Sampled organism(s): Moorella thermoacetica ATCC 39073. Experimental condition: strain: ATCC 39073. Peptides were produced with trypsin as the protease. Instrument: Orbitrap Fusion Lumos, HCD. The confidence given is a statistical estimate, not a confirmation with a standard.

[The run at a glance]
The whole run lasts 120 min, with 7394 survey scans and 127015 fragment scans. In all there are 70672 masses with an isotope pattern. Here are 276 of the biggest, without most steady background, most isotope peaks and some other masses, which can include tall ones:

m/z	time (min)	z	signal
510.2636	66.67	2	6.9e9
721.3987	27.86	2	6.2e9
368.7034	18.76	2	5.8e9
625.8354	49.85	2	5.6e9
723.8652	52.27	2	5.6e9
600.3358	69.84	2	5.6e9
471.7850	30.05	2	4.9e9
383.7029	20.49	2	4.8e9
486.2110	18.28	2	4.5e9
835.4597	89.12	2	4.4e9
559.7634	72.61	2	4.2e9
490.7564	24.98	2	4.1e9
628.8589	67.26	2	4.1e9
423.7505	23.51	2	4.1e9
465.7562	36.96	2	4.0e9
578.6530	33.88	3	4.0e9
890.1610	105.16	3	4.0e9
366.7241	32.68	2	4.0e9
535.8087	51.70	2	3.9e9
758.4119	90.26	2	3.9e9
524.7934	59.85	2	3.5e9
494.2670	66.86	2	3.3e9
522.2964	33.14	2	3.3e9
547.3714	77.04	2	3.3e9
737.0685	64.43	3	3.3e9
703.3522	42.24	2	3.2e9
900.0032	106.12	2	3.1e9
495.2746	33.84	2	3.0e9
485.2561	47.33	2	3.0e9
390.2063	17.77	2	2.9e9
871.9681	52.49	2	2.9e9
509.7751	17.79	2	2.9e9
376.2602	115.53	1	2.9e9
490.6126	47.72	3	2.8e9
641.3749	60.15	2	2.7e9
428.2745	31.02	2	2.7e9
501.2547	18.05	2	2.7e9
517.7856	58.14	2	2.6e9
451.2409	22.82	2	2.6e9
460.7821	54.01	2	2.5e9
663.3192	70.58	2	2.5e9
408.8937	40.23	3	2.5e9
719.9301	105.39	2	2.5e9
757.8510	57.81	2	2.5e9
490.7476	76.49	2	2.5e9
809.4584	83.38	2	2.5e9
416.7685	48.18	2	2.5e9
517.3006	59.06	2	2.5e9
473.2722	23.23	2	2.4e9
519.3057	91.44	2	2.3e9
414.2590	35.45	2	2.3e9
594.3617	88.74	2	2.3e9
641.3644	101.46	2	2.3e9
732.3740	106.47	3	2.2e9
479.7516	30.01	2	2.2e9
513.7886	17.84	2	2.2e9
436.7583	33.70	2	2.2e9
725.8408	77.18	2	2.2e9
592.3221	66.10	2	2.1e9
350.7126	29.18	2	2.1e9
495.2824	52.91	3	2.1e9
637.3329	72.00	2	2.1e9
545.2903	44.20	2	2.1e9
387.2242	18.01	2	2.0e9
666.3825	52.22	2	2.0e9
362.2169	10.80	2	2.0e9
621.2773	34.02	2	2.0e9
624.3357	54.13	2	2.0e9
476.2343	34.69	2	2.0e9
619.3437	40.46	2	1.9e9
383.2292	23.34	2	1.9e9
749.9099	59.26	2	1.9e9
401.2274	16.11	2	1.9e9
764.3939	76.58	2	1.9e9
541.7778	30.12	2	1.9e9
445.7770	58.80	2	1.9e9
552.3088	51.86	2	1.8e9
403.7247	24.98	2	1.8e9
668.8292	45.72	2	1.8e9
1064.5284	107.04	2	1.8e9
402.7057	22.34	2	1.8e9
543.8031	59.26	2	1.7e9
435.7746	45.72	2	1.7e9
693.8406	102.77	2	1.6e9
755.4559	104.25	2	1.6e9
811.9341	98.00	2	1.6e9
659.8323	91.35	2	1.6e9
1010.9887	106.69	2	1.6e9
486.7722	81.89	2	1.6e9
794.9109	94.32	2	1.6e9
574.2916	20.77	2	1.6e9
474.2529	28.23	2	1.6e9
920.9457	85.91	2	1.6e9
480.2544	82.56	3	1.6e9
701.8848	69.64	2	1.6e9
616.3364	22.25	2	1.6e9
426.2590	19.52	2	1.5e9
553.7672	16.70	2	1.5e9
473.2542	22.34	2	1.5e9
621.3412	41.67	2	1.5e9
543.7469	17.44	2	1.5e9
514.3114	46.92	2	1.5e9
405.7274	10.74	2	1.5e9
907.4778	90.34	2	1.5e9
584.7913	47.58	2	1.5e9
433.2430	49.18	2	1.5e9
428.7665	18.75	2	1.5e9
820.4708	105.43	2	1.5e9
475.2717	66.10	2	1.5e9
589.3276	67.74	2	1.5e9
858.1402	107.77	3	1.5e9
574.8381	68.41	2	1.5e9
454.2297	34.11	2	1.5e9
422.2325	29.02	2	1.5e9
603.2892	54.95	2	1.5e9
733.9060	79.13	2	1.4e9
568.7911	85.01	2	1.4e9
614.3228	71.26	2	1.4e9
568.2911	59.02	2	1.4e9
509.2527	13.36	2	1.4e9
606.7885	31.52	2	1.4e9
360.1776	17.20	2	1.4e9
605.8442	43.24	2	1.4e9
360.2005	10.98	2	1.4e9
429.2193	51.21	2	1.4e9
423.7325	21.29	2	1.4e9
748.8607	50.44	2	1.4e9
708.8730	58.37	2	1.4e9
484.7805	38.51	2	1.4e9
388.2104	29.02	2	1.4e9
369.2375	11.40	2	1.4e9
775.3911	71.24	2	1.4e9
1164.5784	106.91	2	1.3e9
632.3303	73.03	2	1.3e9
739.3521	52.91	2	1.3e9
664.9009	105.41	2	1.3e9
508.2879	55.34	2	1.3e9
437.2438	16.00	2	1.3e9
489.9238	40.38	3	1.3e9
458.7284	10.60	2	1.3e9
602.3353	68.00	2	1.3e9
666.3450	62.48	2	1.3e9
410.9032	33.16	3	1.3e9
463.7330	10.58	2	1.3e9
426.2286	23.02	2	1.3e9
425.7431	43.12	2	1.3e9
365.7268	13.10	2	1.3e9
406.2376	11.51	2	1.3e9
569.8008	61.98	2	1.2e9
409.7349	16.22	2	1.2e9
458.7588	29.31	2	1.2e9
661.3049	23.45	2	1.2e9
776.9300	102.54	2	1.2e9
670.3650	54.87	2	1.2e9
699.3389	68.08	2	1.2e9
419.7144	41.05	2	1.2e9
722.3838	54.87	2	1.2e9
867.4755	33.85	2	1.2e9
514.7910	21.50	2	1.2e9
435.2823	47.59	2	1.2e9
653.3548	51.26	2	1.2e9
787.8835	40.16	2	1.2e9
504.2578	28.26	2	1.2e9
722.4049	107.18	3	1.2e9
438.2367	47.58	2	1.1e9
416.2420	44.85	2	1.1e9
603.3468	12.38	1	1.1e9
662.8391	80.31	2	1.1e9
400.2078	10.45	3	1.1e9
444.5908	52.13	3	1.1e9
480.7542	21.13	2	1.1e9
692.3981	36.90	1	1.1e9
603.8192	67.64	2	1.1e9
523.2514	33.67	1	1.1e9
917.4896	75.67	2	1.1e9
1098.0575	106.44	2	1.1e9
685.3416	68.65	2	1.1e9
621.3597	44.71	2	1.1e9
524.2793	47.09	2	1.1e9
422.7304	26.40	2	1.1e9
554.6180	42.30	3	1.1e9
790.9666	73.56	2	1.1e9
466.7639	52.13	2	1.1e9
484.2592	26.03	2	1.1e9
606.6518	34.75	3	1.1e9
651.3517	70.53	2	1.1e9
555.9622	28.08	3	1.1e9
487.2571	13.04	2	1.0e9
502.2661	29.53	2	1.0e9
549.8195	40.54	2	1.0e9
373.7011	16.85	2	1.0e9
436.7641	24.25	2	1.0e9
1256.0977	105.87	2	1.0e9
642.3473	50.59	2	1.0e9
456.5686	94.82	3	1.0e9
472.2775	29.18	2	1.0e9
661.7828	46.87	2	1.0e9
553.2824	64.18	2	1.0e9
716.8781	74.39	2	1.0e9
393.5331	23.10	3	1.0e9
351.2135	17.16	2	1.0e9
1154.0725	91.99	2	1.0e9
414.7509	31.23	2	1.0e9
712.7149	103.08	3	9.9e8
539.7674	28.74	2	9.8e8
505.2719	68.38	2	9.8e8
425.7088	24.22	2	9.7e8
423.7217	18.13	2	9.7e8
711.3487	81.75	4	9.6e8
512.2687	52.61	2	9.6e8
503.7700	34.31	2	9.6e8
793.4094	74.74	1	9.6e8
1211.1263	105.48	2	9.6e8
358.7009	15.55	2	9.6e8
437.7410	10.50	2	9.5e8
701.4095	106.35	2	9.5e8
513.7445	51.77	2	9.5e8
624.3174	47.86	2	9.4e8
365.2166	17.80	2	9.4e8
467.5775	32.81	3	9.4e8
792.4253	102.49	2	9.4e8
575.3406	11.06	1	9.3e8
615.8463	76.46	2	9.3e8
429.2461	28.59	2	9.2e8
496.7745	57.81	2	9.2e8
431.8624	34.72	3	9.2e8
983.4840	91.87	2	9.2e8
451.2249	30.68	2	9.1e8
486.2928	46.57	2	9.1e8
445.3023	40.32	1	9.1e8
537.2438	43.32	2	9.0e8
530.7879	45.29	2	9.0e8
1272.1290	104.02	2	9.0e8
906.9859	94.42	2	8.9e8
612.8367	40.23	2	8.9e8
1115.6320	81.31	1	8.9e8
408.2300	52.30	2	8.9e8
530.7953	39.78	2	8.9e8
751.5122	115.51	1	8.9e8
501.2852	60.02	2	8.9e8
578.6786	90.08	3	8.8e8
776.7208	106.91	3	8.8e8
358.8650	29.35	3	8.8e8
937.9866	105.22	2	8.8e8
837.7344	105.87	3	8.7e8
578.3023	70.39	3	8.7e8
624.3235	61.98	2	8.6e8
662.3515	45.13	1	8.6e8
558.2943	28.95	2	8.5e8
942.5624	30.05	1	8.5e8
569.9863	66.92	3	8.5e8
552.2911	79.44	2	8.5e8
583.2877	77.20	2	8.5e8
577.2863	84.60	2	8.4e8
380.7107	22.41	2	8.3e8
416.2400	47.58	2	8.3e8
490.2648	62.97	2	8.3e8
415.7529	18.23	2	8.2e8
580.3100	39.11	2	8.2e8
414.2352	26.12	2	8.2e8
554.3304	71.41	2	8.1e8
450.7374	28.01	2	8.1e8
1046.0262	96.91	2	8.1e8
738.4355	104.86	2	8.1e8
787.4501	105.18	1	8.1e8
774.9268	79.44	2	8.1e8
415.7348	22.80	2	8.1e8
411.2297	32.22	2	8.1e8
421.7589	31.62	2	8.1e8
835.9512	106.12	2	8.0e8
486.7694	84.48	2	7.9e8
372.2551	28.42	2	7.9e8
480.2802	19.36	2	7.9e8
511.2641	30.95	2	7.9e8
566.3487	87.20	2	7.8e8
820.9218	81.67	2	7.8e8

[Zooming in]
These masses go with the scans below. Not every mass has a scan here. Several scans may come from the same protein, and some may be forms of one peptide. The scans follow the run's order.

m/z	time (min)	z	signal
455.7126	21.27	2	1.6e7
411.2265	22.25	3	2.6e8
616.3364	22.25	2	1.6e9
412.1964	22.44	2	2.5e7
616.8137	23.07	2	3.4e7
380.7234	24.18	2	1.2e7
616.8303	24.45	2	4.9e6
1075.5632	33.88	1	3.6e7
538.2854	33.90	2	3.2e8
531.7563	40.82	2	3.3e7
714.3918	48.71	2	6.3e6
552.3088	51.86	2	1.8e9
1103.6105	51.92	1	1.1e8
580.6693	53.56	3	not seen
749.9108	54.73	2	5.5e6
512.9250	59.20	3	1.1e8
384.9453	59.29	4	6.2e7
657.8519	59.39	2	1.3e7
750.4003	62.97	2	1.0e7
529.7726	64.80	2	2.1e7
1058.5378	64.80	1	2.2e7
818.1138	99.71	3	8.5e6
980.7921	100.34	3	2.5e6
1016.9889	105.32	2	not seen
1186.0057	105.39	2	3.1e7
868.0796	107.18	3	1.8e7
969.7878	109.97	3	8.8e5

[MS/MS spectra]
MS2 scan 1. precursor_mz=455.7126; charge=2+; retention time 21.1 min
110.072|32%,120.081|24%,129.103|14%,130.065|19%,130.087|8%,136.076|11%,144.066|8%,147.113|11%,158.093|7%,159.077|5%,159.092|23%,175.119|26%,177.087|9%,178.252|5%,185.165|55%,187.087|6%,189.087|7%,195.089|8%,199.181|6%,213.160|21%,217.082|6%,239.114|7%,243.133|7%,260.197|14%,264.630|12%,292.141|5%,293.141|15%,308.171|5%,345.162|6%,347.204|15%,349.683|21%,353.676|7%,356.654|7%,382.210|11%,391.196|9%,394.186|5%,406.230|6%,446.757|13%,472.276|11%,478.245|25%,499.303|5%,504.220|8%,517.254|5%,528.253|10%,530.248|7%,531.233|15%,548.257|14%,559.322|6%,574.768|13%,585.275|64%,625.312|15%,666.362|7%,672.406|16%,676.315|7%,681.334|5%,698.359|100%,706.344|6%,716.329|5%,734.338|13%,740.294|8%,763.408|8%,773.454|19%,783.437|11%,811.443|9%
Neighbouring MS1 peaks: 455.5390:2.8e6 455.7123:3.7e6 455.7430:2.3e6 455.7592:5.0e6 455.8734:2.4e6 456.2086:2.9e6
Fragment assignments: y2+ +AS at 177.087, b5++ at 239.114, b6+ +A at 548.257, b7+ +W at 734.338, y2-H2O+ at 159.077, y3-H2O+ at 345.162, b6-H2O+ at 530.248, b6-NH3+ at 531.233, b7-H2O+ at 716.329, b8-H2O++ at 394.186, a2+ at 158.093, a7+ at 706.344, imm H at 110.072, imm W at 159.092
Candidate sequences: {"QGHGPAWAS": "toss-up"}
Source protein: Pyruvate:ferredoxin oxidoreductase (Moth_0064, Q2RMD6), if the peptide is right

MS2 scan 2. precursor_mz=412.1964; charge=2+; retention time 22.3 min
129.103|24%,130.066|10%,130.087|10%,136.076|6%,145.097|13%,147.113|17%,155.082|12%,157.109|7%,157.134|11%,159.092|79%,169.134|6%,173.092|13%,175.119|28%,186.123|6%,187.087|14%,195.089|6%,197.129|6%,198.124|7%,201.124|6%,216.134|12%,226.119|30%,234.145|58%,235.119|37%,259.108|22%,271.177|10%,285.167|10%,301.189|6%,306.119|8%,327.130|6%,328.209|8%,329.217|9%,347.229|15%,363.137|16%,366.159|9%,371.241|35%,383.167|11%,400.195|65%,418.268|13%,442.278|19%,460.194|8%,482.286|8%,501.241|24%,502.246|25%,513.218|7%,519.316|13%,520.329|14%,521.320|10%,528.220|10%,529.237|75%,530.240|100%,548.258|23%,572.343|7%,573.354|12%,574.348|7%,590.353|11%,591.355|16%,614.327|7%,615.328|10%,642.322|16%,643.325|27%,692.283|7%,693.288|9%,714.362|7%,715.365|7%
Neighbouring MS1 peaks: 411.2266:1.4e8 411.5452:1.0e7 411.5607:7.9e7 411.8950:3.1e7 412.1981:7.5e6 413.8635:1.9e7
Fragment assignments: y5+ at 501.241, b6+ at 548.258, b3-NH3+ at 306.119, b4-NH3+ at 363.137, b5-NH3+ at 460.194, b6-H2O+ at 530.240, int. GPA at 226.119, imm W at 159.092
Candidate sequences: {"QGHGPAWA": "toss-up"}
Source protein: Pyruvate:ferredoxin oxidoreductase (Moth_0064, Q2RMD6), if the peptide is right

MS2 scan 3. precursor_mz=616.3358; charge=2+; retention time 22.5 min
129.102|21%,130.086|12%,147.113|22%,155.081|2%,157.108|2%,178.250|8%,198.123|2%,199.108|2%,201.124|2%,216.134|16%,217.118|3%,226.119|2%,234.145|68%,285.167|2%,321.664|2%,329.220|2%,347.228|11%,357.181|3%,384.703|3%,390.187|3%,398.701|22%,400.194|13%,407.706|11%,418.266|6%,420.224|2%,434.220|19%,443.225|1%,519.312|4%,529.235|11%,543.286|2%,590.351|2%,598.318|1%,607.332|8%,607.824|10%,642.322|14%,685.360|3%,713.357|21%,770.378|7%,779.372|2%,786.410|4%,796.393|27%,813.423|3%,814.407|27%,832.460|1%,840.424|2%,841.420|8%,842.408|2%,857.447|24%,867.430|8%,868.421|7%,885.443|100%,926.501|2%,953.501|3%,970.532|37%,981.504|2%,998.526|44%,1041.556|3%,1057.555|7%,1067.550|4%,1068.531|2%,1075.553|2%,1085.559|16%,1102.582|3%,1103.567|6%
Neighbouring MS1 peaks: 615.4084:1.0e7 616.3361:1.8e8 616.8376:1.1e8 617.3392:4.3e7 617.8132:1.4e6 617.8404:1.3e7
Fragment assignments: y1+ +K at 147.113, y2+ +S at 234.145, y3+ +I at 347.228, y4+ +A at 418.266, y5+ +T at 519.312, y6+ +A at 590.351, y10+ at 1075.553, b2+ +RQ at 285.167, b3+ +D at 400.194, b4+ +E at 529.235, b5+ +L at 642.322, b5++ at 321.664, b6+ +A at 713.357, b6++ at 357.181, b7+ +T at 814.407, b7++ at 407.706, b8+ +A at 885.443, b8++ at 443.225, b9+ +I at 998.526, b10+ +S at 1085.559, b10++ at 543.286, y1-H2O+ at 129.102, y1-NH3+ at 130.086, y2-H2O+ at 216.134, y2-NH3+ at 217.118, y3-H2O+ at 329.220, y10-H2O+ at 1057.555, b7-H2O+ at 796.393, b7-H2O++ at 398.701, b8-H2O+ at 867.430, b8-NH3+ at 868.421, b8-H2O++ at 434.220, b9-NH3+ at 981.504, b10-H2O+ at 1067.550, b10-NH3+ at 1068.531, a6+ at 685.360, a7+ at 786.410, a8+ at 857.447, a9+ at 970.532, p-H2O++ at 607.332, p-NH3++ at 607.824, int. IS at 201.124
Candidate sequences: {"RQDELATAISK": "near certain"}
Source protein: Pyruvate:ferredoxin oxidoreductase (Moth_0064, Q2RMD6)

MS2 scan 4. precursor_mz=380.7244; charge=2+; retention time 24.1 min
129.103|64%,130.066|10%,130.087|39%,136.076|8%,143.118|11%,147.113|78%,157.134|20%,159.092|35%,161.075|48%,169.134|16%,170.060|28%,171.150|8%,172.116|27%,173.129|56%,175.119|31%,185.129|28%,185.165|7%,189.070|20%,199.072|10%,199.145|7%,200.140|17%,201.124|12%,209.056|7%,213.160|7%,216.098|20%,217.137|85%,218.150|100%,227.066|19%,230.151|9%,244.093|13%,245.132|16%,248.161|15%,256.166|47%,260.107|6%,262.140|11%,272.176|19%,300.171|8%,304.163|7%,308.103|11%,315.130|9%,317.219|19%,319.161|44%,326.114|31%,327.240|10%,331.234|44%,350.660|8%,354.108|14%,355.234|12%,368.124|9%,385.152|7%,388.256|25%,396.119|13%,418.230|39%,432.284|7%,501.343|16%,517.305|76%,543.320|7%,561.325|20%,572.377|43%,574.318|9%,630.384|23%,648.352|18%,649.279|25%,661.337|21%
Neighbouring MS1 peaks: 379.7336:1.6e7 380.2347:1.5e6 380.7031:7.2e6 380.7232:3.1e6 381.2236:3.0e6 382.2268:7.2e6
Fragment assignments: y1+ +K at 147.113, y2+ +A at 218.150, y3+ +V at 317.219, y4+ +A at 388.256, y5+ +L at 501.343, y6+ +A at 572.377, b2+ +GM at 189.070, b3+ +A at 260.107, y1-H2O+ at 129.103, y1-NH3+ at 130.087, y2-H2O+ at 200.140, y2-NH3+ at 201.124, a2+ at 161.075, int. ALA at 256.166, int. ALAV at 355.234
Candidate sequences: {"GMALAVAK": "near certain"}
Source protein: Pyruvate:ferredoxin oxidoreductase (Moth_0064, Q2RMD6)

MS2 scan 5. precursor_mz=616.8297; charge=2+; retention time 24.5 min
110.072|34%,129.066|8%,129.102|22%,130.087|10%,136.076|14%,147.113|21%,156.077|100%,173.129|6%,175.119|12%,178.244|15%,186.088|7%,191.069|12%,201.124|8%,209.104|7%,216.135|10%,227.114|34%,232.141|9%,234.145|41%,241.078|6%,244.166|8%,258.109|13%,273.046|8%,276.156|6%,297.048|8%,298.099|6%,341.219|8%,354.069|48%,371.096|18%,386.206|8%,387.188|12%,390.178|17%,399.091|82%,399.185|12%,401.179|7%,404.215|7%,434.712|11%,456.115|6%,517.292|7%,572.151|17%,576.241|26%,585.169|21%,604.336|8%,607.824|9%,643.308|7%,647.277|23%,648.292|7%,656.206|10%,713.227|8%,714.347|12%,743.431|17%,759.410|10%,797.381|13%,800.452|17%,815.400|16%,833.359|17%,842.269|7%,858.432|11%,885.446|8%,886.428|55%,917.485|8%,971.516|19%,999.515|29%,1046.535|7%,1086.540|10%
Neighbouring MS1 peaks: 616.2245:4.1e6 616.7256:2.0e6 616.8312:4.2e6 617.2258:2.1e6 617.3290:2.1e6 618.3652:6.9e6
Against scan 3, this peptide measures about 0.99 Da heavier. The peaks in common include that scan's y1+ and y2+. Moved by the same mass: scan 3's b3+ to 401.179, b5+ to 643.308, b6+ to 714.347, b7+ to 815.400, b8+ to 886.428.
Fragment assignments: y1+ +K at 147.113, y2+ +S at 234.145, b3+ +RQ[+0.9840]D at 401.179, b5+ +EL at 643.308, b6+ +A at 714.347, b7+ +T at 815.400, b8+ +A at 886.428, b9+ +I at 999.515, b10+ +S at 1086.540, y1-H2O+ at 129.102, y1-NH3+ at 130.087, y2-H2O+ at 216.135, b7-H2O+ at 797.381, b8-H2O++ at 434.712, a8+ at 858.432, a9+ at 971.516, p-H2O++ at 607.824
Candidate sequences: {"RQ[+0.9840]DELATAISK": "very likely"}
Source protein: Pyruvate:ferredoxin oxidoreductase (Moth_0064, Q2RMD6)

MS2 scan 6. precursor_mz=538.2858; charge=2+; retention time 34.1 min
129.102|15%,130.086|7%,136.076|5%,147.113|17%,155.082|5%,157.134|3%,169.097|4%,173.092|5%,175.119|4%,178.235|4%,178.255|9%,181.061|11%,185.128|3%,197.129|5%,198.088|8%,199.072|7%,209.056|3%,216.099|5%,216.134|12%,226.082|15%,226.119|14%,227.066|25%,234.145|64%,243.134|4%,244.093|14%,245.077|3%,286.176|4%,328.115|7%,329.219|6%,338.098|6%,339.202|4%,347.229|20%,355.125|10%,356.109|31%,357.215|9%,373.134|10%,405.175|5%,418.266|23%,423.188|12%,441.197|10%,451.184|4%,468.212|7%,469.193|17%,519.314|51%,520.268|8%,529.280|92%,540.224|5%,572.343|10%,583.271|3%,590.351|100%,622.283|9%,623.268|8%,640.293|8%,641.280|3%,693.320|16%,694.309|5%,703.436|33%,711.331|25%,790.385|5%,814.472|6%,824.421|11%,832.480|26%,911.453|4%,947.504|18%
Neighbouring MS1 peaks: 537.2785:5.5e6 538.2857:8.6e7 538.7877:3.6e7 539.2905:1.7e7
Relative to scan 3, the neutral mass is about 156.10 Da lighter. Shared peaks include that scan's y1+, y2+, y3+, y4+, y5+ and y6+. Shifted by that mass: that scan's b3+ to 244.093 (b2+ here), b4+ to 373.134 (b3+ here).
Fragment assignments: y1+ +K at 147.113, y2+ +S at 234.145, y3+ +I at 347.229, y4+ +A at 418.266, y5+ +T at 519.314, y6+ +A at 590.351, y7+ +L at 703.436, y8+ +E at 832.480, y9+ +D at 947.504, b2+ +QD at 244.093, b3+ +E at 373.134, y1-H2O+ at 129.102, y1-NH3+ at 130.086, y2-H2O+ at 216.134, y3-H2O+ at 329.219, y6-H2O+ at 572.343, y8-H2O+ at 814.472, b2-H2O+ at 226.082, b2-NH3+ at 227.066, b3-H2O+ at 355.125, b3-NH3+ at 356.109, b4-H2O+ at 468.212, b4-NH3+ at 469.193, b6-H2O+ at 640.293, b6-NH3+ at 641.280, b7-H2O+ at 711.331, b8-H2O+ at 824.421, b9-H2O+ at 911.453, a2+ at 216.099, p-H2O++ at 529.280, int. AT-H2O at 155.082, int. LA-CO at 157.134, int. AT at 173.092, int. LA at 185.128, int. EL at 243.134, int. DE at 245.077, int. LAT at 286.176, int. LATA at 357.215
Candidate sequences: {"QDELATAISK": "near certain"}
Source protein: Pyruvate:ferredoxin oxidoreductase (Moth_0064, Q2RMD6)

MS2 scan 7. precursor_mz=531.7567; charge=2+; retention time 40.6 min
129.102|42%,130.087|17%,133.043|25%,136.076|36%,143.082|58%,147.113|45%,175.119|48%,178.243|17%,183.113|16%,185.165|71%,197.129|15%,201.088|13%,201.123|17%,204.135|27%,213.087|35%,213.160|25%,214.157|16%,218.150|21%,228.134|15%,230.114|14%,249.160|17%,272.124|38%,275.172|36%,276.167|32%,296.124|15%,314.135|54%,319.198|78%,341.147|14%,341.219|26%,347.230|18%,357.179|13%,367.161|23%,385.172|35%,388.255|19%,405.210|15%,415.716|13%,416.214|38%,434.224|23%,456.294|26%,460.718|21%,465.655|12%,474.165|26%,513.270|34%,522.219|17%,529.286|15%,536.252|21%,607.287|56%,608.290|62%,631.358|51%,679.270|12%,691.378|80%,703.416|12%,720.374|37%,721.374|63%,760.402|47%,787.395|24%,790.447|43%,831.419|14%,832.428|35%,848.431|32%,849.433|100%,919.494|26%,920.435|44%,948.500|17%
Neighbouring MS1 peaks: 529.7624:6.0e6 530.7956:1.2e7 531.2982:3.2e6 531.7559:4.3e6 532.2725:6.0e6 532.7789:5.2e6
Fragment assignments: y1+ +K at 147.113, y2+ +G at 204.135, y3+ +A at 275.172, y4+ +L at 388.255, y6+ +GW at 631.358, y7+ +E at 760.402, y8+ +C[+57.0215] at 920.435, y8++ at 460.718, b2+ +AA at 143.082, y1-H2O+ at 129.102, y1-NH3+ at 130.087, imm C(cam) at 133.043
Candidate sequences: {"AAC[+57.0215]EGWLAGK": "near certain"}
Source protein: Pyruvate:ferredoxin oxidoreductase (Moth_0064, Q2RMD6)
Further peaks fit a co-eluting peptide: IVQIAMETR [z=2] - y1+ at 175.119, b2+ at 213.160, y2+ at 276.167, b3+ at 341.219, y3+ at 405.210, y4+ at 536.252, y5+ at 607.287, y6+ at 720.374, y7+ at 848.431

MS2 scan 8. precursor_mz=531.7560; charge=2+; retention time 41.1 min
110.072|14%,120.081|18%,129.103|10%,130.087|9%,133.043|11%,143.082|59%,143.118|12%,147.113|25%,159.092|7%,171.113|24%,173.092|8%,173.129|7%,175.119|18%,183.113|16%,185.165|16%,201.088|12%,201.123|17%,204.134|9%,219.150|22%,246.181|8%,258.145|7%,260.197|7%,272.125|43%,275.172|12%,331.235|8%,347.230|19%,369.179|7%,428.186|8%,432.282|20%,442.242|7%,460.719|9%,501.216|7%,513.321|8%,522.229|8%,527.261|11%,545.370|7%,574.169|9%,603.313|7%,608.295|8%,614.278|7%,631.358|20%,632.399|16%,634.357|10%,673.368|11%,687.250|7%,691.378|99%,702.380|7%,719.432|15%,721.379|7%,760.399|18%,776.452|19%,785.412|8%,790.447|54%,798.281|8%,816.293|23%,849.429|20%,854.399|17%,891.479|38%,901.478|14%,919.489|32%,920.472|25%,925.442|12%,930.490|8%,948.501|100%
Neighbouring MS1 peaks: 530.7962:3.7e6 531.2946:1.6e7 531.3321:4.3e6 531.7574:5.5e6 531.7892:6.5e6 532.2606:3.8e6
The same precursor as scan 7 and at about the same time. Shared peaks include scan 7's b2+, y1+, y2+, y3+, y6+, y7+ and y8++.
Fragment assignments: y1+ +K at 147.113, y2+ +G at 204.134, y3+ +A at 275.172, y6+ +GWL at 631.358, y7+ +E at 760.399, y8++ +C[+57.0215] at 460.719, b2+ +AA at 143.082, y1-H2O+ at 129.103, y1-NH3+ at 130.087, y3-NH3+ at 258.145, imm C(cam) at 133.043, imm W at 159.092
Candidate sequences: {"AAC[+57.0215]EGWLAGK": "near certain"}
Source protein: Pyruvate:ferredoxin oxidoreductase (Moth_0064, Q2RMD6)

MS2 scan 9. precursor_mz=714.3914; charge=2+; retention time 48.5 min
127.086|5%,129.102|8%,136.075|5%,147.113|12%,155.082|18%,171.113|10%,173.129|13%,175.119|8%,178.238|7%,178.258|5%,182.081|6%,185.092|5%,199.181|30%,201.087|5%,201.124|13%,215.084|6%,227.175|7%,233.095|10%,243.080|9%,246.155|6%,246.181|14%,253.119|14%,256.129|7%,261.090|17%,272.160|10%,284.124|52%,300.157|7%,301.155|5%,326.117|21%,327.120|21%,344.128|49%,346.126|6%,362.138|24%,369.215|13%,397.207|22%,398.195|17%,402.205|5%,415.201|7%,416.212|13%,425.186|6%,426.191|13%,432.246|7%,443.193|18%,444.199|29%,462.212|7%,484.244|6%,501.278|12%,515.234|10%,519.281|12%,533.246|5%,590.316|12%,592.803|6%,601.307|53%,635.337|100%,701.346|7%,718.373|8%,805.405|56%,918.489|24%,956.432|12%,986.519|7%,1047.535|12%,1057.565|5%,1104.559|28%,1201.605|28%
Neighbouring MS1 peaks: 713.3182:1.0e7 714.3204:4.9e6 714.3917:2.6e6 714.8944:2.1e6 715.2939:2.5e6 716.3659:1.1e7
Fragment assignments: y1+ +K at 147.113, y2+ +V at 246.181, y4+ +GE at 432.246, y5+ +S at 519.281, y6+ +A at 590.316, y7+ +Q at 718.373, y8+ +S at 805.405, y9+ +I at 918.489, y10+ +E at 1047.535, y11+ +G at 1104.559, y12+ +P at 1201.605, y12++ at 601.307, b2+ +LL at 227.175, y1-H2O+ at 129.102, y7-NH3+ at 701.346, a2+ at 199.181, int. PGE at 284.124, int. GEI at 300.157, int. LPGE at 397.207, int. PGEIS at 484.244
Candidate sequences: {"LLPGEISQASGEVK": "near certain"}
Source protein: Pyruvate:ferredoxin oxidoreductase (Moth_0064, Q2RMD6)

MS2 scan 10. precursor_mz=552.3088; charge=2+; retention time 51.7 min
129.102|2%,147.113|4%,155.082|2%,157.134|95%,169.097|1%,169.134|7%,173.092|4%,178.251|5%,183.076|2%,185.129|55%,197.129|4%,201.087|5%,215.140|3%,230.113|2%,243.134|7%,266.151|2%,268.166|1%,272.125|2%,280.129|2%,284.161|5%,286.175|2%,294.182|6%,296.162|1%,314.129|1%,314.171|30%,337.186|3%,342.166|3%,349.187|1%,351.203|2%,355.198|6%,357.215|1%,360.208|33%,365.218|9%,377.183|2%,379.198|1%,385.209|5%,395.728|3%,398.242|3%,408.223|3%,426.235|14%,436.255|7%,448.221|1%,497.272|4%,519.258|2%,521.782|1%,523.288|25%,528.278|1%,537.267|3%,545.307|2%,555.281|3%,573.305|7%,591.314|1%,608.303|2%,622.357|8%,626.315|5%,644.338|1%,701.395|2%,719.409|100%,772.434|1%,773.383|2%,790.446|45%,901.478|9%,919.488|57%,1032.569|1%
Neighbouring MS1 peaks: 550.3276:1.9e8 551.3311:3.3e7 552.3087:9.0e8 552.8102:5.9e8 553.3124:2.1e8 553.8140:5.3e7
Fragment assignments: y1+ +K at 147.113, y2+ +F at 294.182, y3+ +A at 365.218, y4+ +A at 436.255, y5+ +S at 523.288, y6+ +V at 622.357, y7+ +P at 719.409, y7++ at 360.208, y8+ +A at 790.446, y8++ at 395.728, y9+ +E at 919.488, y10+ +L at 1032.569, b2+ +AL at 185.129, b3+ +E at 314.171, b4+ +A at 385.209, y1-H2O+ at 129.102, y7-H2O+ at 701.395, y7-H2O++ at 351.203, y8-H2O+ at 772.434, y9-H2O+ at 901.478, b3-H2O+ at 296.162, a2+ at 157.134, a3+ at 286.175, a4+ at 357.215, int. AP at 169.097, int. PV-CO at 169.134, int. EA-CO at 173.092, int. EA-H2O at 183.076, int. PV at 197.129, int. EA at 201.087, int. LE-CO at 215.140, int. SAA at 230.113, int. LE at 243.134, int. PVS-H2O at 266.151, int. APV at 268.166, int. PVS at 284.161, int. APVS at 355.198, int. SAAF at 377.183, int. PVSAA at 426.235, int. PVSAAF at 573.305
Candidate sequences: {"ALEAPVSAAFK": "near certain"}
Source protein: Pyruvate:ferredoxin oxidoreductase (Moth_0064, Q2RMD6)

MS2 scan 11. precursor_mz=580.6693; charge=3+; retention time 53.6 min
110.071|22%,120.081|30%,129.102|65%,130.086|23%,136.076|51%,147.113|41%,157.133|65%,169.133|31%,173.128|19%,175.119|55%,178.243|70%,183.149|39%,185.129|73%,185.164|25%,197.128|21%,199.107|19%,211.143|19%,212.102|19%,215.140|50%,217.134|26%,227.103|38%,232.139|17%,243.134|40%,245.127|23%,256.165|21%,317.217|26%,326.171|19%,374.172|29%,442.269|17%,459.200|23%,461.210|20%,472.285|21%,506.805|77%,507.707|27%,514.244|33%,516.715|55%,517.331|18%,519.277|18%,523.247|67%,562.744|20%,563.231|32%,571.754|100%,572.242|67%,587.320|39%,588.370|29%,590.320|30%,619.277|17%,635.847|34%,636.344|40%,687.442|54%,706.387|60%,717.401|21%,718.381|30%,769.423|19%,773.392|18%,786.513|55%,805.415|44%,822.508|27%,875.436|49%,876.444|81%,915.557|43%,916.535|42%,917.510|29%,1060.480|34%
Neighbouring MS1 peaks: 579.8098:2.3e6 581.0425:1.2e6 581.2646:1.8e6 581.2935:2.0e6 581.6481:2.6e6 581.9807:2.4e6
Compared with scan 9, the neutral mass is about 312.22 Da heavier. Recurring here: that scan's y1+, y5+, y6+, y7+ and y8+.
Fragment assignments: y1+ +K at 147.113, y5+ at 519.277, y6+ +A at 590.320, y7+ +Q at 718.381, y8+ +S at 805.415, b8+ at 822.508, y1-H2O+ at 129.102, y1-NH3+ at 130.086
Candidate sequences: {"IKALLPGEISQASGEVK": "very likely"}
Source protein: Pyruvate:ferredoxin oxidoreductase (Moth_0064, Q2RMD6)

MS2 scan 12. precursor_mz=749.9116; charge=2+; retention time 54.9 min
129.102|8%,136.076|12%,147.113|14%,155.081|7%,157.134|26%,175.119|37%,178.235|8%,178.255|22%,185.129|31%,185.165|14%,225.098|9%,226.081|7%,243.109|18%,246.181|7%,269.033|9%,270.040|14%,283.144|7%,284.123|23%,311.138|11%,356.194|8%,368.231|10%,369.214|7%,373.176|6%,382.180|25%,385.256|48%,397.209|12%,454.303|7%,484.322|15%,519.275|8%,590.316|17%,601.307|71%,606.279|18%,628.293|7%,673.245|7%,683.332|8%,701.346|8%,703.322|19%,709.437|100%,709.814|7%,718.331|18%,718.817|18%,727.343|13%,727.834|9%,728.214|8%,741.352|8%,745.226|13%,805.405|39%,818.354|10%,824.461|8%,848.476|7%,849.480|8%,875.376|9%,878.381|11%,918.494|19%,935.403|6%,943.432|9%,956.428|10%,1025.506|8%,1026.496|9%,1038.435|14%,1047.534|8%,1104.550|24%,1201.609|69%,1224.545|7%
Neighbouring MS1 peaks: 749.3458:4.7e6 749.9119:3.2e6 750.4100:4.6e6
Relative to scan 9, this peptide measures about 71.04 Da heavier. The peaks in common include scan 9's y5+, y6+, y8+, y9+, y10+, y11+, y12+ and y12++.
Fragment assignments: y1+ +K at 147.113, y2+ +V at 246.181, y5+ +SGE at 519.275, y6+ +A at 590.316, y8+ +SQ at 805.405, y9+ +I at 918.494, y10+ +E at 1047.534, y11+ +G at 1104.550, y12+ +P at 1201.609, y12++ at 601.307, b2+ +AL at 185.129, y1-H2O+ at 129.102, y7-NH3+ at 701.346, a2+ at 157.134, int. PGE at 284.123, int. LPGE at 397.209
Candidate sequences: {"ALLPGEISQASGEVK": "near certain"}
Source protein: Pyruvate:ferredoxin oxidoreductase (Moth_0064, Q2RMD6)

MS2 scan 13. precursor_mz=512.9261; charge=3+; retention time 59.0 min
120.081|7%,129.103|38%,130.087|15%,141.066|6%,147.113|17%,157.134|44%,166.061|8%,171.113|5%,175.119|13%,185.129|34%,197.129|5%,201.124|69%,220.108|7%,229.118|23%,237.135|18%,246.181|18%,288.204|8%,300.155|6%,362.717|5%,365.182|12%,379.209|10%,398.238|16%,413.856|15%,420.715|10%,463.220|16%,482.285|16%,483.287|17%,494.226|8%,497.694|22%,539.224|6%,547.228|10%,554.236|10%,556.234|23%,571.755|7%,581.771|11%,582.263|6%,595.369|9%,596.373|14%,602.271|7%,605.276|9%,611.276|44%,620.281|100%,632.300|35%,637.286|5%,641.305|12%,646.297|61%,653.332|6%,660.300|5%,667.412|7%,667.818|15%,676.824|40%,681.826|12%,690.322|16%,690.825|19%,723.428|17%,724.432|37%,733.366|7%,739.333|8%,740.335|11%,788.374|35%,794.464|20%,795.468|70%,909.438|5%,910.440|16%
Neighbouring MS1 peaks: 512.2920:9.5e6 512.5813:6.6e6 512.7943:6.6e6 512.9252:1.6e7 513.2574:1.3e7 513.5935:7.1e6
Fragment assignments: y1+ +K at 147.113, y2+ +V at 246.181, y11++ at 571.755, y12++ +P at 620.281, y12+++ at 413.856, y13++ +L at 676.824, y14++ +L at 733.366, b2+ +AL at 185.129, y1-H2O+ at 129.103, y1-NH3+ at 130.087, y8-NH3+ at 788.374, y12-H2O++ at 611.276, y13-H2O++ at 667.818, a2+ at 157.134
Candidate sequences: {"ALLPGEISQASGEVK + a calcium ion in place of two protons (+37.947 Da) (site open)": "toss-up"}
Source protein: Pyruvate:ferredoxin oxidoreductase (Moth_0064, Q2RMD6), if the peptide is right

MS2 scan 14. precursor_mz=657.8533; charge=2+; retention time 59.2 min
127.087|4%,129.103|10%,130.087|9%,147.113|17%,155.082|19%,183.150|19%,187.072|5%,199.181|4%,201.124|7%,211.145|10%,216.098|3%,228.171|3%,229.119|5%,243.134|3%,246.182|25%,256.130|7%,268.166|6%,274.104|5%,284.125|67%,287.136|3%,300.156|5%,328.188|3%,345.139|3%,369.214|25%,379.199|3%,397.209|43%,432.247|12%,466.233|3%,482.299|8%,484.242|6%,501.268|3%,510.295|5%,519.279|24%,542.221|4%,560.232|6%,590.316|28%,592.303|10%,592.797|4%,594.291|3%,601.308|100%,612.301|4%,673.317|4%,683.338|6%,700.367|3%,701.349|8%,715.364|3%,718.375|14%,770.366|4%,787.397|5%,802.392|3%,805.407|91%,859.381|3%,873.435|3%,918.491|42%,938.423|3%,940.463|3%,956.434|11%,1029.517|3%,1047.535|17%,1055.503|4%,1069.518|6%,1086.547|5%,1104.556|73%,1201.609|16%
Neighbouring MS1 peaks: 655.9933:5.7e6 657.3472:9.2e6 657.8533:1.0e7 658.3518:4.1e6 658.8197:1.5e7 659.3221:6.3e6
Compared with scan 9, the neutral mass is about 113.08 Da lighter. Recurring here: scan 9's y6+, y7+, y8+, y9+, y10+, y11+, y12+ and y12++.
Fragment assignments: y1+ +K at 147.113, y2+ +V at 246.182, y4+ +GE at 432.247, y5+ +S at 519.279, y6+ +A at 590.316, y7+ +Q at 718.375, y8+ +S at 805.407, y9+ +I at 918.491, y10+ +E at 1047.535, y11+ +G at 1104.556, y12+ +P at 1201.609, y12++ at 601.308, b2+ +LP at 211.145, b3+ +G at 268.166, b4+ +E at 397.209, b5+ +I at 510.295, b11+ at 1069.518, y1-H2O+ at 129.103, y1-NH3+ at 130.087, y2-H2O+ at 228.171, y5-H2O+ at 501.268, y7-H2O+ at 700.367, y7-NH3+ at 701.349, y8-H2O+ at 787.397, y10-H2O+ at 1029.517, y11-H2O+ at 1086.547, y12-H2O++ at 592.303, y12-NH3++ at 592.797, b4-H2O+ at 379.199, a2+ at 183.150, a4+ at 369.214, a5+ at 482.299, int. PG-CO at 127.087, int. PG at 155.082, int. GE at 187.072, int. IS at 201.124, int. SQ at 216.098, int. EV at 229.119, int. EI at 243.134, int. SGE at 274.104, int. PGE at 284.125, int. SQA at 287.136, int. GEI at 300.156, int. ASGE at 345.139, int. PGEIS at 484.242, int. PGEISQ at 612.301
Candidate sequences: {"LPGEISQASGEVK": "very likely"}
Source protein: Pyruvate:ferredoxin oxidoreductase (Moth_0064, Q2RMD6)

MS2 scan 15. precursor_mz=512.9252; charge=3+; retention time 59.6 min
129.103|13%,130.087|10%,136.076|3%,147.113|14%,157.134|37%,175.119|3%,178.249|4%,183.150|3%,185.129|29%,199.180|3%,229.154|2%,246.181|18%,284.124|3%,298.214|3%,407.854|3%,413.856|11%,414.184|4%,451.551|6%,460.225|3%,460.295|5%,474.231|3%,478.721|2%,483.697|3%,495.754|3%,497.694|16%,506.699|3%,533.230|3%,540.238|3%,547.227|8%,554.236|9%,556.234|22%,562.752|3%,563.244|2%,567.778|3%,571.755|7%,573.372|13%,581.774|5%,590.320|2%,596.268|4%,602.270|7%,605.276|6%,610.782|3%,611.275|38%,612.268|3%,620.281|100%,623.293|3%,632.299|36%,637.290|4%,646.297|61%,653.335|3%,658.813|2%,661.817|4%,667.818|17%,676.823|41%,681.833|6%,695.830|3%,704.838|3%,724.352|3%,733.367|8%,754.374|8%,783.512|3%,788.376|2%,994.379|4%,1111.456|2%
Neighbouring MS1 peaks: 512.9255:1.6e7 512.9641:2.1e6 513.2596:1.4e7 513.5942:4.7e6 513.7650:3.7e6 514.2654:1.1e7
Against scan 12, the neutral mass is about 37.95 Da heavier. The peaks in common include scan 12's b2+, y1+, y2+ and y6+. Moved by the same mass, divided by the ion's charge: that scan's y12++ to 620.281.
Fragment assignments: y1+ +K at 147.113, y2+ +V at 246.181, y6+ at 590.320, y11++ at 571.755, y12++ +P at 620.281, y12+++ at 413.856, y13++ +L at 676.823, y13+++ at 451.551, y14++ +L at 733.367, b2+ +AL at 185.129, b3+ +L at 298.214, y1-H2O+ at 129.103, y1-NH3+ at 130.087, y2-NH3+ at 229.154, y8-NH3+ at 788.376, y11-H2O++ at 562.752, y11-NH3++ at 563.244, y12-H2O++ at 611.275, y13-H2O++ at 667.818, a2+ at 157.134
Candidate sequences: {"ALLPGEISQASGEVK + a calcium ion in place of two protons (+37.947 Da) (site open)": "very likely"}
Source protein: Pyruvate:ferredoxin oxidoreductase (Moth_0064, Q2RMD6)

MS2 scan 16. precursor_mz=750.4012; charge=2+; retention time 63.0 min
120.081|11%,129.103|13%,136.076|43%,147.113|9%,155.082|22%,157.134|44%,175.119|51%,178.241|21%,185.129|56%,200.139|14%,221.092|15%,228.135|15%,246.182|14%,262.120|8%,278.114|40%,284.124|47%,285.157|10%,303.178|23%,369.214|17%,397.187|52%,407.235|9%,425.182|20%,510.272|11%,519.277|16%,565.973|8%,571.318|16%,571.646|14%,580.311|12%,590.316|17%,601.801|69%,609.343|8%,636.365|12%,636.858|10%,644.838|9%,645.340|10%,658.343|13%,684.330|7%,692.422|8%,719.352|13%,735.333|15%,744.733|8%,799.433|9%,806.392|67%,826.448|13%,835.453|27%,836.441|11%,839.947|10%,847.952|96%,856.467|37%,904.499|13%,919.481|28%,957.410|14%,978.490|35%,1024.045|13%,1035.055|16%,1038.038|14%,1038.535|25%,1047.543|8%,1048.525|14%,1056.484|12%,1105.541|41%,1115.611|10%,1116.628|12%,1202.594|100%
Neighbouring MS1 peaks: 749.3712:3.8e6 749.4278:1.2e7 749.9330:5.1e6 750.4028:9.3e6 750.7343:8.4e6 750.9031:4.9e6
Against scan 12, the neutral mass is about 0.98 Da heavier. The peaks in common include scan 12's b2+, y1+, y2+, y5+ and y6+. Shifted by that mass: that scan's y8+ to 806.392, y9+ to 919.481, y10+ to 1048.525, y11+ to 1105.541, y12+ to 1202.594.
Fragment assignments: y1+ +K at 147.113, y2+ +V at 246.182, y5+ +SGE at 519.277, y6+ +A at 590.316, y7+ +Q[+0.9840] at 719.352, y8+ +S at 806.392, y9+ +I at 919.481, y10+ +E at 1048.525, y11+ +G at 1105.541, y12+ +P at 1202.594, y12++ at 601.801, y13++ +L at 658.343, b2+ +AL at 185.129, y1-H2O+ at 129.103, a2+ at 157.134, int. PGE at 284.124
Candidate sequences: {"ALLPGEISQ[+0.9840]ASGEVK": "near certain"}
Source protein: Pyruvate:ferredoxin oxidoreductase (Moth_0064, Q2RMD6)

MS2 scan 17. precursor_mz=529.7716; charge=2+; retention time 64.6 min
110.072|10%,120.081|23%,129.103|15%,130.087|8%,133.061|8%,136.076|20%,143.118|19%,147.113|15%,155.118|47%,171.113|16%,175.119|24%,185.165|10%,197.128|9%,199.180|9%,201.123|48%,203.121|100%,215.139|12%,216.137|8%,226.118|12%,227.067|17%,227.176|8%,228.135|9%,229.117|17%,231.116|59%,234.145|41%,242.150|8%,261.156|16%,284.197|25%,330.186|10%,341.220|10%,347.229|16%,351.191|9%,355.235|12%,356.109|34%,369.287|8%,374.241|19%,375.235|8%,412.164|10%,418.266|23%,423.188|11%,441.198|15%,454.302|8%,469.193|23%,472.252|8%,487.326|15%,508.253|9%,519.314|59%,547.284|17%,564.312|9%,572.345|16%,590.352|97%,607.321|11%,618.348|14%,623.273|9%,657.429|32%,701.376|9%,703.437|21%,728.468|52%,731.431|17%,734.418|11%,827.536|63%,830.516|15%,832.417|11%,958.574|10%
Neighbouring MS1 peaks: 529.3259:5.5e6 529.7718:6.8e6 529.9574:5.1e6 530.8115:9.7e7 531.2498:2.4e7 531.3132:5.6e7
Against scan 6, the neutral mass is about 17.03 Da lighter. Recurring here: scan 6's y1+, y2+, y3+, y4+, y5+, y6+ and y7+. Moved by the same mass: scan 6's b2+ to 227.067, b3+ to 356.109.
Fragment assignments: y1+ +K at 147.113, y2+ +S at 234.145, y3+ +I at 347.229, y4+ +A at 418.266, y5+ +T at 519.314, y6+ +A at 590.352, y7+ +L at 703.437, b2+ +[-17.0265]-QD at 227.067, b3+ +E at 356.109, b4+ +L at 469.193, y1-H2O+ at 129.103, y1-NH3+ at 130.087, y2-H2O+ at 216.137, y6-H2O+ at 572.345, b6-H2O+ at 623.273, a4+ at 441.198
Candidate sequences: {"[-17.0265]-QDELATAISK": "near certain"}
Source protein: Pyruvate:ferredoxin oxidoreductase (Moth_0064, Q2RMD6)
Further peaks fit a co-eluting peptide: VMVAGIIINK [z=2] - b2+ at 231.116, y2+ at 261.156, b3+ at 330.186, y3+ at 374.241, y4+ at 487.326, y6+ at 657.429, y7+ at 728.468, y8+ at 827.536, y9+ at 958.574

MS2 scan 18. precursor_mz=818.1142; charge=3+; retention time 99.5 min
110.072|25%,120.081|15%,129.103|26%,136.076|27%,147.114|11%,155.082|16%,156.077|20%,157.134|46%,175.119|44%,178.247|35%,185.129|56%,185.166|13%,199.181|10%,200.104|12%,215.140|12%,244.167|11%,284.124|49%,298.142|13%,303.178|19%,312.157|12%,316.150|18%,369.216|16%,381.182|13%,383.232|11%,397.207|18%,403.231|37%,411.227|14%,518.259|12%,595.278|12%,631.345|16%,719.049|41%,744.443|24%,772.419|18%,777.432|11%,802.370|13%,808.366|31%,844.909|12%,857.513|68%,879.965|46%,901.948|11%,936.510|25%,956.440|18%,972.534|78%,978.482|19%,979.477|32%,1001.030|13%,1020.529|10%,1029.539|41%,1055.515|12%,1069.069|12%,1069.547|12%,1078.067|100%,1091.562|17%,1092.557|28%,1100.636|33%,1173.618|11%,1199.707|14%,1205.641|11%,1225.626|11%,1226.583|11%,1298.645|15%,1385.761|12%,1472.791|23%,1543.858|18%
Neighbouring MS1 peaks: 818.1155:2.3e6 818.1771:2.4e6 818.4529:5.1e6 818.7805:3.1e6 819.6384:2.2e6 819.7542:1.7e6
Against scan 12, this peptide measures about 953.51 Da heavier. Shared peaks include that scan's b2+. Shifted by that mass, divided by the ion's charge: scan 12's y1+ to 1100.636 (y9+ here), y2+ to 1199.707 (y10+ here), y5+ to 1472.791 (y13+ here), y6+ to 1543.858 (y14+ here), y12++ to 1078.067 (y20++ here).
Fragment assignments: y1+ +R at 175.119, y3+ +ID at 403.231, y4+ +D at 518.259, y5+ +L at 631.345, y7+ +LL at 857.513, y8+ +D at 972.534, y9+ +K at 1100.636, y10+ +V at 1199.707, y12+ +GE at 1385.761, y13+ +S at 1472.791, y14+ +A at 1543.858, y14++ at 772.419, y16++ +SQ at 879.965, y17++ +I at 936.510, y18++ +E at 1001.030, y19++ +G at 1029.539, y20++ +P at 1078.067, y20+++ at 719.049, b2+ +AL at 185.129, y19-H2O++ at 1020.529, y20-H2O++ at 1069.069, y20-NH3++ at 1069.547, a2+ at 157.134, int. PG at 155.082, int. QA at 200.104, int. PGE at 284.124, int. LPGE at 397.207
Candidate sequences: {"ALLPGEISQASGEVKDLLLDIDR": "near certain"}
Source protein: Pyruvate:ferredoxin oxidoreductase (Moth_0064, Q2RMD6)

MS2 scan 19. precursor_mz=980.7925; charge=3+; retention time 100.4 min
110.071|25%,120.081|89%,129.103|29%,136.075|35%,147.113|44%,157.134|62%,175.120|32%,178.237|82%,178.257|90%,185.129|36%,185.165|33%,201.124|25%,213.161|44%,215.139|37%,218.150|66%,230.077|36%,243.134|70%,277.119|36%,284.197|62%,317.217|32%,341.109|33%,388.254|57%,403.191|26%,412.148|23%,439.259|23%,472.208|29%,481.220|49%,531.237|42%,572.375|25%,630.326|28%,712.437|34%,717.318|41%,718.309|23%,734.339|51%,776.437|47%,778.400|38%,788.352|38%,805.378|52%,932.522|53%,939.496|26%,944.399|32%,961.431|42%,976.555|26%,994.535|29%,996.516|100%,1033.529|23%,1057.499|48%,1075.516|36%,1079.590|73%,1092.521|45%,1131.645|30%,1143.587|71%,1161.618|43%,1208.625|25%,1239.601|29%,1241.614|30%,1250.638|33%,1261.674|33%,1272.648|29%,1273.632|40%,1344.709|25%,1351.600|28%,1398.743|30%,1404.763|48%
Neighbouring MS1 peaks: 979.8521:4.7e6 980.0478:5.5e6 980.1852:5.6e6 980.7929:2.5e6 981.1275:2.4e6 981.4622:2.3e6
Relative to scan 4, this peptide measures about 2179.92 Da heavier. Recurring here: that scan's y1+, y2+, y3+, y4+ and y6+.
Fragment assignments: y1+ +K at 147.113, y2+ +A at 218.150, y3+ +V at 317.217, y4+ +A at 388.254, y6+ +AL at 572.375, y8+ +GM[+15.9949] at 776.437, y9+ +Y at 939.496, y10+ +G at 996.516, y11+ +F at 1143.587, y12+ +E at 1272.648, b7+ at 734.339, b8+ +A at 805.378, b8++ at 403.191, b11+ +SSL at 1092.521, b12+ +F at 1239.601, y1-H2O+ at 129.103, y2-NH3+ at 201.124, y8-CH4SO+ at 712.437, y10-CH4SO+ at 932.522, y11-CH4SO+ at 1079.590, y12-CH4SO+ at 1208.625, b6-NH3+ at 531.237, b7-NH3+ at 717.318, b8-NH3+ at 788.352, b10-H2O+ at 961.431, b10-H2O++ at 481.220, b11-NH3+ at 1075.516, b13-NH3+ at 1351.600, int. AL-CO at 157.134, int. AL at 185.129, int. DN at 230.077, int. FE at 277.119, int. LAV at 284.197, imm H at 110.071, imm F at 120.081, imm Y at 136.075
Candidate sequences: {"QGHGPAWASSLFEDNAEFGYGM[+15.9949]ALAVAK": "near certain"}
Source protein: Pyruvate:ferredoxin oxidoreductase (Moth_0064, Q2RMD6)

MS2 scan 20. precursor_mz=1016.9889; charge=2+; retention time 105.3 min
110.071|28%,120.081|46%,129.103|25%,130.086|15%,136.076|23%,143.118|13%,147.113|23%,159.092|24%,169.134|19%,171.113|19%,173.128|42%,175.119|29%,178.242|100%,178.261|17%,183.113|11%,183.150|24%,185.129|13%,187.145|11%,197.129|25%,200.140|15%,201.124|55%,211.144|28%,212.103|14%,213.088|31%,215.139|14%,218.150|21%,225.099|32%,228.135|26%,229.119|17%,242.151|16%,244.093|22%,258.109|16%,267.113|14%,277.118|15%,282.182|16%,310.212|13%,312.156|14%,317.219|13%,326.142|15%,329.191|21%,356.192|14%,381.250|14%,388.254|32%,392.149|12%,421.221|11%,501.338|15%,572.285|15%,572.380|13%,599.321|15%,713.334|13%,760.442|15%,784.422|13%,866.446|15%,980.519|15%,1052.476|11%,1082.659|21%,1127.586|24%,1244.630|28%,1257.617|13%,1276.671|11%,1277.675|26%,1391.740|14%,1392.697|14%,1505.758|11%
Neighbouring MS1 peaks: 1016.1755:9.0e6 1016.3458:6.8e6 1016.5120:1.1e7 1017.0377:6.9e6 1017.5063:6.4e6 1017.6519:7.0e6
Against scan 4, the neutral mass is about 1272.53 Da heavier. Shared peaks include that scan's y1+, y2+, y3+, y4+, y5+ and y6+.
Fragment assignments: y1+ +K at 147.113, y2+ +A at 218.150, y3+ +V at 317.219, y4+ +A at 388.254, y5+ +L at 501.338, y6+ +A at 572.380, y8+ +GM at 760.442, y10+ +GY at 980.519, y11+ +F at 1127.586, b2+ +SL at 201.124, y1-H2O+ at 129.103, y1-NH3+ at 130.086, y2-H2O+ at 200.140, b2-H2O+ at 183.113, a2+ at 173.128, int. AVA at 242.151, int. FED at 392.149, imm F at 120.081, imm Y at 136.076
Candidate sequences: {"SLFEDNAEFGYGMALAVAK": "near certain"}
Source protein: Pyruvate:ferredoxin oxidoreductase (Moth_0064, Q2RMD6)

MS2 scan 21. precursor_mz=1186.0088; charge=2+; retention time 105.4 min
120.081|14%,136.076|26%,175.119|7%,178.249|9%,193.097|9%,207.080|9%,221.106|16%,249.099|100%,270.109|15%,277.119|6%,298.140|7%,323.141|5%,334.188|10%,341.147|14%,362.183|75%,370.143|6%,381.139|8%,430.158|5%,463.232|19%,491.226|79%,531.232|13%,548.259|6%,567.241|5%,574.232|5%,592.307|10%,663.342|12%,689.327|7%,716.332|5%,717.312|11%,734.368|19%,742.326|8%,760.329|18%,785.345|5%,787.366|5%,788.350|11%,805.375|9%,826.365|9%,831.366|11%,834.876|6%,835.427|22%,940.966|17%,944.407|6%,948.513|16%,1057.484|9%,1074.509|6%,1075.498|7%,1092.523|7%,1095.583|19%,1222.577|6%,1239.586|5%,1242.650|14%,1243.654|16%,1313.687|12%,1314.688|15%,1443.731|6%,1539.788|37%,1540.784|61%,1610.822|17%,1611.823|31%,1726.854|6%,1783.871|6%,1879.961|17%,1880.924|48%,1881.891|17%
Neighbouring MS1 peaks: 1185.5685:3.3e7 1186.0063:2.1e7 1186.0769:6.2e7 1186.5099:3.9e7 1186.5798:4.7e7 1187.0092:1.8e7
Relative to scan 19, this peptide measures about 569.35 Da lighter. Shared peaks include that scan's b8+, b11+ and b12+. Shifted by that mass: that scan's y8+ to 207.080 (y2+ here), y9+ to 370.143 (y3+ here), y11+ to 574.232 (y5+ here).
Fragment assignments: y2+ +GM at 207.080, y3+ +Y at 370.143, y5+ +FG at 574.232, b3+ +QGH at 323.141, b6+ +GPA at 548.259, b8+ +WA at 805.375, b11+ +SSL at 1092.523, b12+ +F at 1239.586, b14++ +ED at 742.326, b16++ +NA at 834.876, b6-NH3+ at 531.232, b7-H2O+ at 716.332, b7-NH3+ at 717.312, b8-H2O+ at 787.366, b8-NH3+ at 788.350, b11-H2O+ at 1074.509, b11-NH3+ at 1075.498, b12-NH3+ at 1222.577, b16-NH3++ at 826.365, imm F at 120.081, imm Y at 136.076
Candidate sequences: {"QGHGPAWASSLFEDNAEFGYGM": "very likely"}
Source protein: Pyruvate:ferredoxin oxidoreductase (Moth_0064, Q2RMD6)

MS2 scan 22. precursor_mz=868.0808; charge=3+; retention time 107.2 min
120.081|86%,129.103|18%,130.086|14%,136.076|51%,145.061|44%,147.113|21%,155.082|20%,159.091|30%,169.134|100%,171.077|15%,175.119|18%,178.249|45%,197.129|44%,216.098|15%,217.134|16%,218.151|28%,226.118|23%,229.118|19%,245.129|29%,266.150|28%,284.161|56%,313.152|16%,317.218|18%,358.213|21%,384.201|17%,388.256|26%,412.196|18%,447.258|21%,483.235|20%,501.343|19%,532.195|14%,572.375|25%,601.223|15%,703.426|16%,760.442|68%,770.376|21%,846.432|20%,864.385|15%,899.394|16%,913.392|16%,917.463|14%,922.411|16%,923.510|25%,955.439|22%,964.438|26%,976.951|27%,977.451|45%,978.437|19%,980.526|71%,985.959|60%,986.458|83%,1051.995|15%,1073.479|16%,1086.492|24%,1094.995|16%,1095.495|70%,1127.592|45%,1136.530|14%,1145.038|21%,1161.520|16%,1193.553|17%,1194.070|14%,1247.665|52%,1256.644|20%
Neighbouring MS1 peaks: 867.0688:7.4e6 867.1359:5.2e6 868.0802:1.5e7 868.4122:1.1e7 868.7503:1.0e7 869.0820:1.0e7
Relative to scan 20, the neutral mass is about 569.26 Da heavier. Shared peaks include scan 20's y2+, y3+, y4+, y5+, y6+, y8+, y10+ and y11+. Shifted by that mass: scan 20's b2+ to 770.376 (b8+ here).
Fragment assignments: y1+ +K at 147.113, y2+ +A at 218.151, y3+ +V at 317.218, y4+ +A at 388.256, y5+ +L at 501.343, y6+ +A at 572.375, y7+ +M at 703.426, y8+ +G at 760.442, y9+ +Y at 923.510, y10+ +G at 980.526, y11+ +F at 1127.592, y12+ +E at 1256.644, b2+ +GP at 155.082, b3+ +A at 226.118, b4+ +W at 412.196, b5+ +A at 483.235, b8+ +SSL at 770.376, b9+ +F at 917.463, b11+ +ED at 1161.520, y1-H2O+ at 129.103, y1-NH3+ at 130.086, y20-NH3++ at 1051.995, a4+ at 384.201, imm F at 120.081, imm Y at 136.076, imm W at 159.091
Candidate sequences: {"GPAWASSLFEDNAEFGYGMALAVAK": "near certain"}
Source protein: Pyruvate:ferredoxin oxidoreductase (Moth_0064, Q2RMD6)

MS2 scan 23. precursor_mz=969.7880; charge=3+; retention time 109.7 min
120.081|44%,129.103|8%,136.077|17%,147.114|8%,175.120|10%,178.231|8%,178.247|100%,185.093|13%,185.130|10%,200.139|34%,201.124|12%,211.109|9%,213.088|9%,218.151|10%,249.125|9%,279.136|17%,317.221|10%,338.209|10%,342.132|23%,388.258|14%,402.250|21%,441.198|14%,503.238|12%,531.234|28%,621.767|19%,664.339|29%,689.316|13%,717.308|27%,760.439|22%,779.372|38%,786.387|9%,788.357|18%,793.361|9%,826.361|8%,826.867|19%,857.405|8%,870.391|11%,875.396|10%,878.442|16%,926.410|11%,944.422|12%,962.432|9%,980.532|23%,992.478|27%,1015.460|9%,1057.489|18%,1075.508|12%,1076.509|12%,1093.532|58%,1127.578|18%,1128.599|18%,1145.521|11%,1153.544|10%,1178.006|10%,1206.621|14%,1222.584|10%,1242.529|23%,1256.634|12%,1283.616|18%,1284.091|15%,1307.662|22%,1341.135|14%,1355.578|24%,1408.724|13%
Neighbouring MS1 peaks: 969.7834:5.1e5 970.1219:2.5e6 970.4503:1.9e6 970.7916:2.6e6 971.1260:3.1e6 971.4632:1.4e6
Against scan 19, the neutral mass is about 33.01 Da lighter. Recurring here: that scan's y1+, y2+, y3+ and y4+.
Fragment assignments: y1+ +K at 147.114, y2+ +A at 218.151, y3+ +V at 317.221, y4+ +A at 388.258, y8+ at 760.439, y10+ +GY at 980.532, y11+ +F at 1127.578, y12+ +E at 1256.634, y13++ +A at 664.339, b6+ at 531.234, b7+ +W at 717.308, b8+ +A at 788.357, b9+ +S at 875.396, b10+ +S at 962.432, b11+ +L at 1075.508, b12+ +F at 1222.584, b16++ at 826.361, y1-H2O+ at 129.103, y2-H2O+ at 200.139, y2-NH3+ at 201.124, b10-H2O+ at 944.422, b11-H2O+ at 1057.489, a6+ at 503.238, a7+ at 689.316, imm F at 120.081, imm Y at 136.077, b11+ isotope at 1076.509
Candidate sequences: {"[-17.0265]-QGHGPAWASSLFEDNAEFGYGMALAVAK": "near certain"}
Source protein: Pyruvate:ferredoxin oxidoreductase (Moth_0064, Q2RMD6)

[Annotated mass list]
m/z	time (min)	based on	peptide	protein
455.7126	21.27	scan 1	QGHGPAWAS (uncertain)	Moth_0064, if the peptide is right
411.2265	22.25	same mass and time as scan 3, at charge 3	RQDELATAISK	Moth_0064
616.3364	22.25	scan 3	RQDELATAISK	Moth_0064
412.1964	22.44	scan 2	QGHGPAWA (uncertain)	Moth_0064, if the peptide is right
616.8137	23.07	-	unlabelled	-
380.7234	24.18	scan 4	GMALAVAK	Moth_0064
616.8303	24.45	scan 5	RQ[+0.9840]DELATAISK	Moth_0064
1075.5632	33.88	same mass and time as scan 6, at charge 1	QDELATAISK	Moth_0064
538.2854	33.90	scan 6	QDELATAISK	Moth_0064
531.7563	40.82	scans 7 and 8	AAC[+57.0215]EGWLAGK	Moth_0064
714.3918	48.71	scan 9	LLPGEISQASGEVK	Moth_0064
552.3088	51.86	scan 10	ALEAPVSAAFK	Moth_0064
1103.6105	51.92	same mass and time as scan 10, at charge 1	ALEAPVSAAFK	Moth_0064
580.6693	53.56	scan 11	IKALLPGEISQASGEVK	Moth_0064
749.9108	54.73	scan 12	ALLPGEISQASGEVK	Moth_0064
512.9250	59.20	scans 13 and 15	ALLPGEISQASGEVK plus a calcium ion in place of two protons (+37.947 Da), site not determined	Moth_0064
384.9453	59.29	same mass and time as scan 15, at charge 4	ALLPGEISQASGEVK, carrying a calcium ion in place of two protons (+37.947 Da) at an undetermined site	Moth_0064
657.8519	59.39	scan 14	LPGEISQASGEVK	Moth_0064
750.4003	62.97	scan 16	ALLPGEISQ[+0.9840]ASGEVK	Moth_0064
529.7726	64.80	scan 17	[-17.0265]-QDELATAISK	Moth_0064
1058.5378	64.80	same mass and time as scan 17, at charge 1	[-17.0265]-QDELATAISK	Moth_0064
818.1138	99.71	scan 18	ALLPGEISQASGEVKDLLLDIDR	Moth_0064
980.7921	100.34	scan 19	QGHGPAWASSLFEDNAEFGYGM[+15.9949]ALAVAK	Moth_0064
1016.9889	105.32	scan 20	SLFEDNAEFGYGMALAVAK	Moth_0064
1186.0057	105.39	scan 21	QGHGPAWASSLFEDNAEFGYGM	Moth_0064
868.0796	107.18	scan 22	GPAWASSLFEDNAEFGYGMALAVAK	Moth_0064
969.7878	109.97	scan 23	[-17.0265]-QGHGPAWASSLFEDNAEFGYGMALAVAK	Moth_0064

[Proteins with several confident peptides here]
- Scans 3, 4, 5, 6, 7, 8, 9, 10, 11, 12, 14, 15, 16, 17, 18, 19, 20, 21, 22 and 23: 14 peptides of Pyruvate:ferredoxin oxidoreductase (Moth_0064, Q2RMD6). These scans cover residues 855-914 and 927-951 of its 1171 residues. Scans 1, 2 and 13 may belong here too.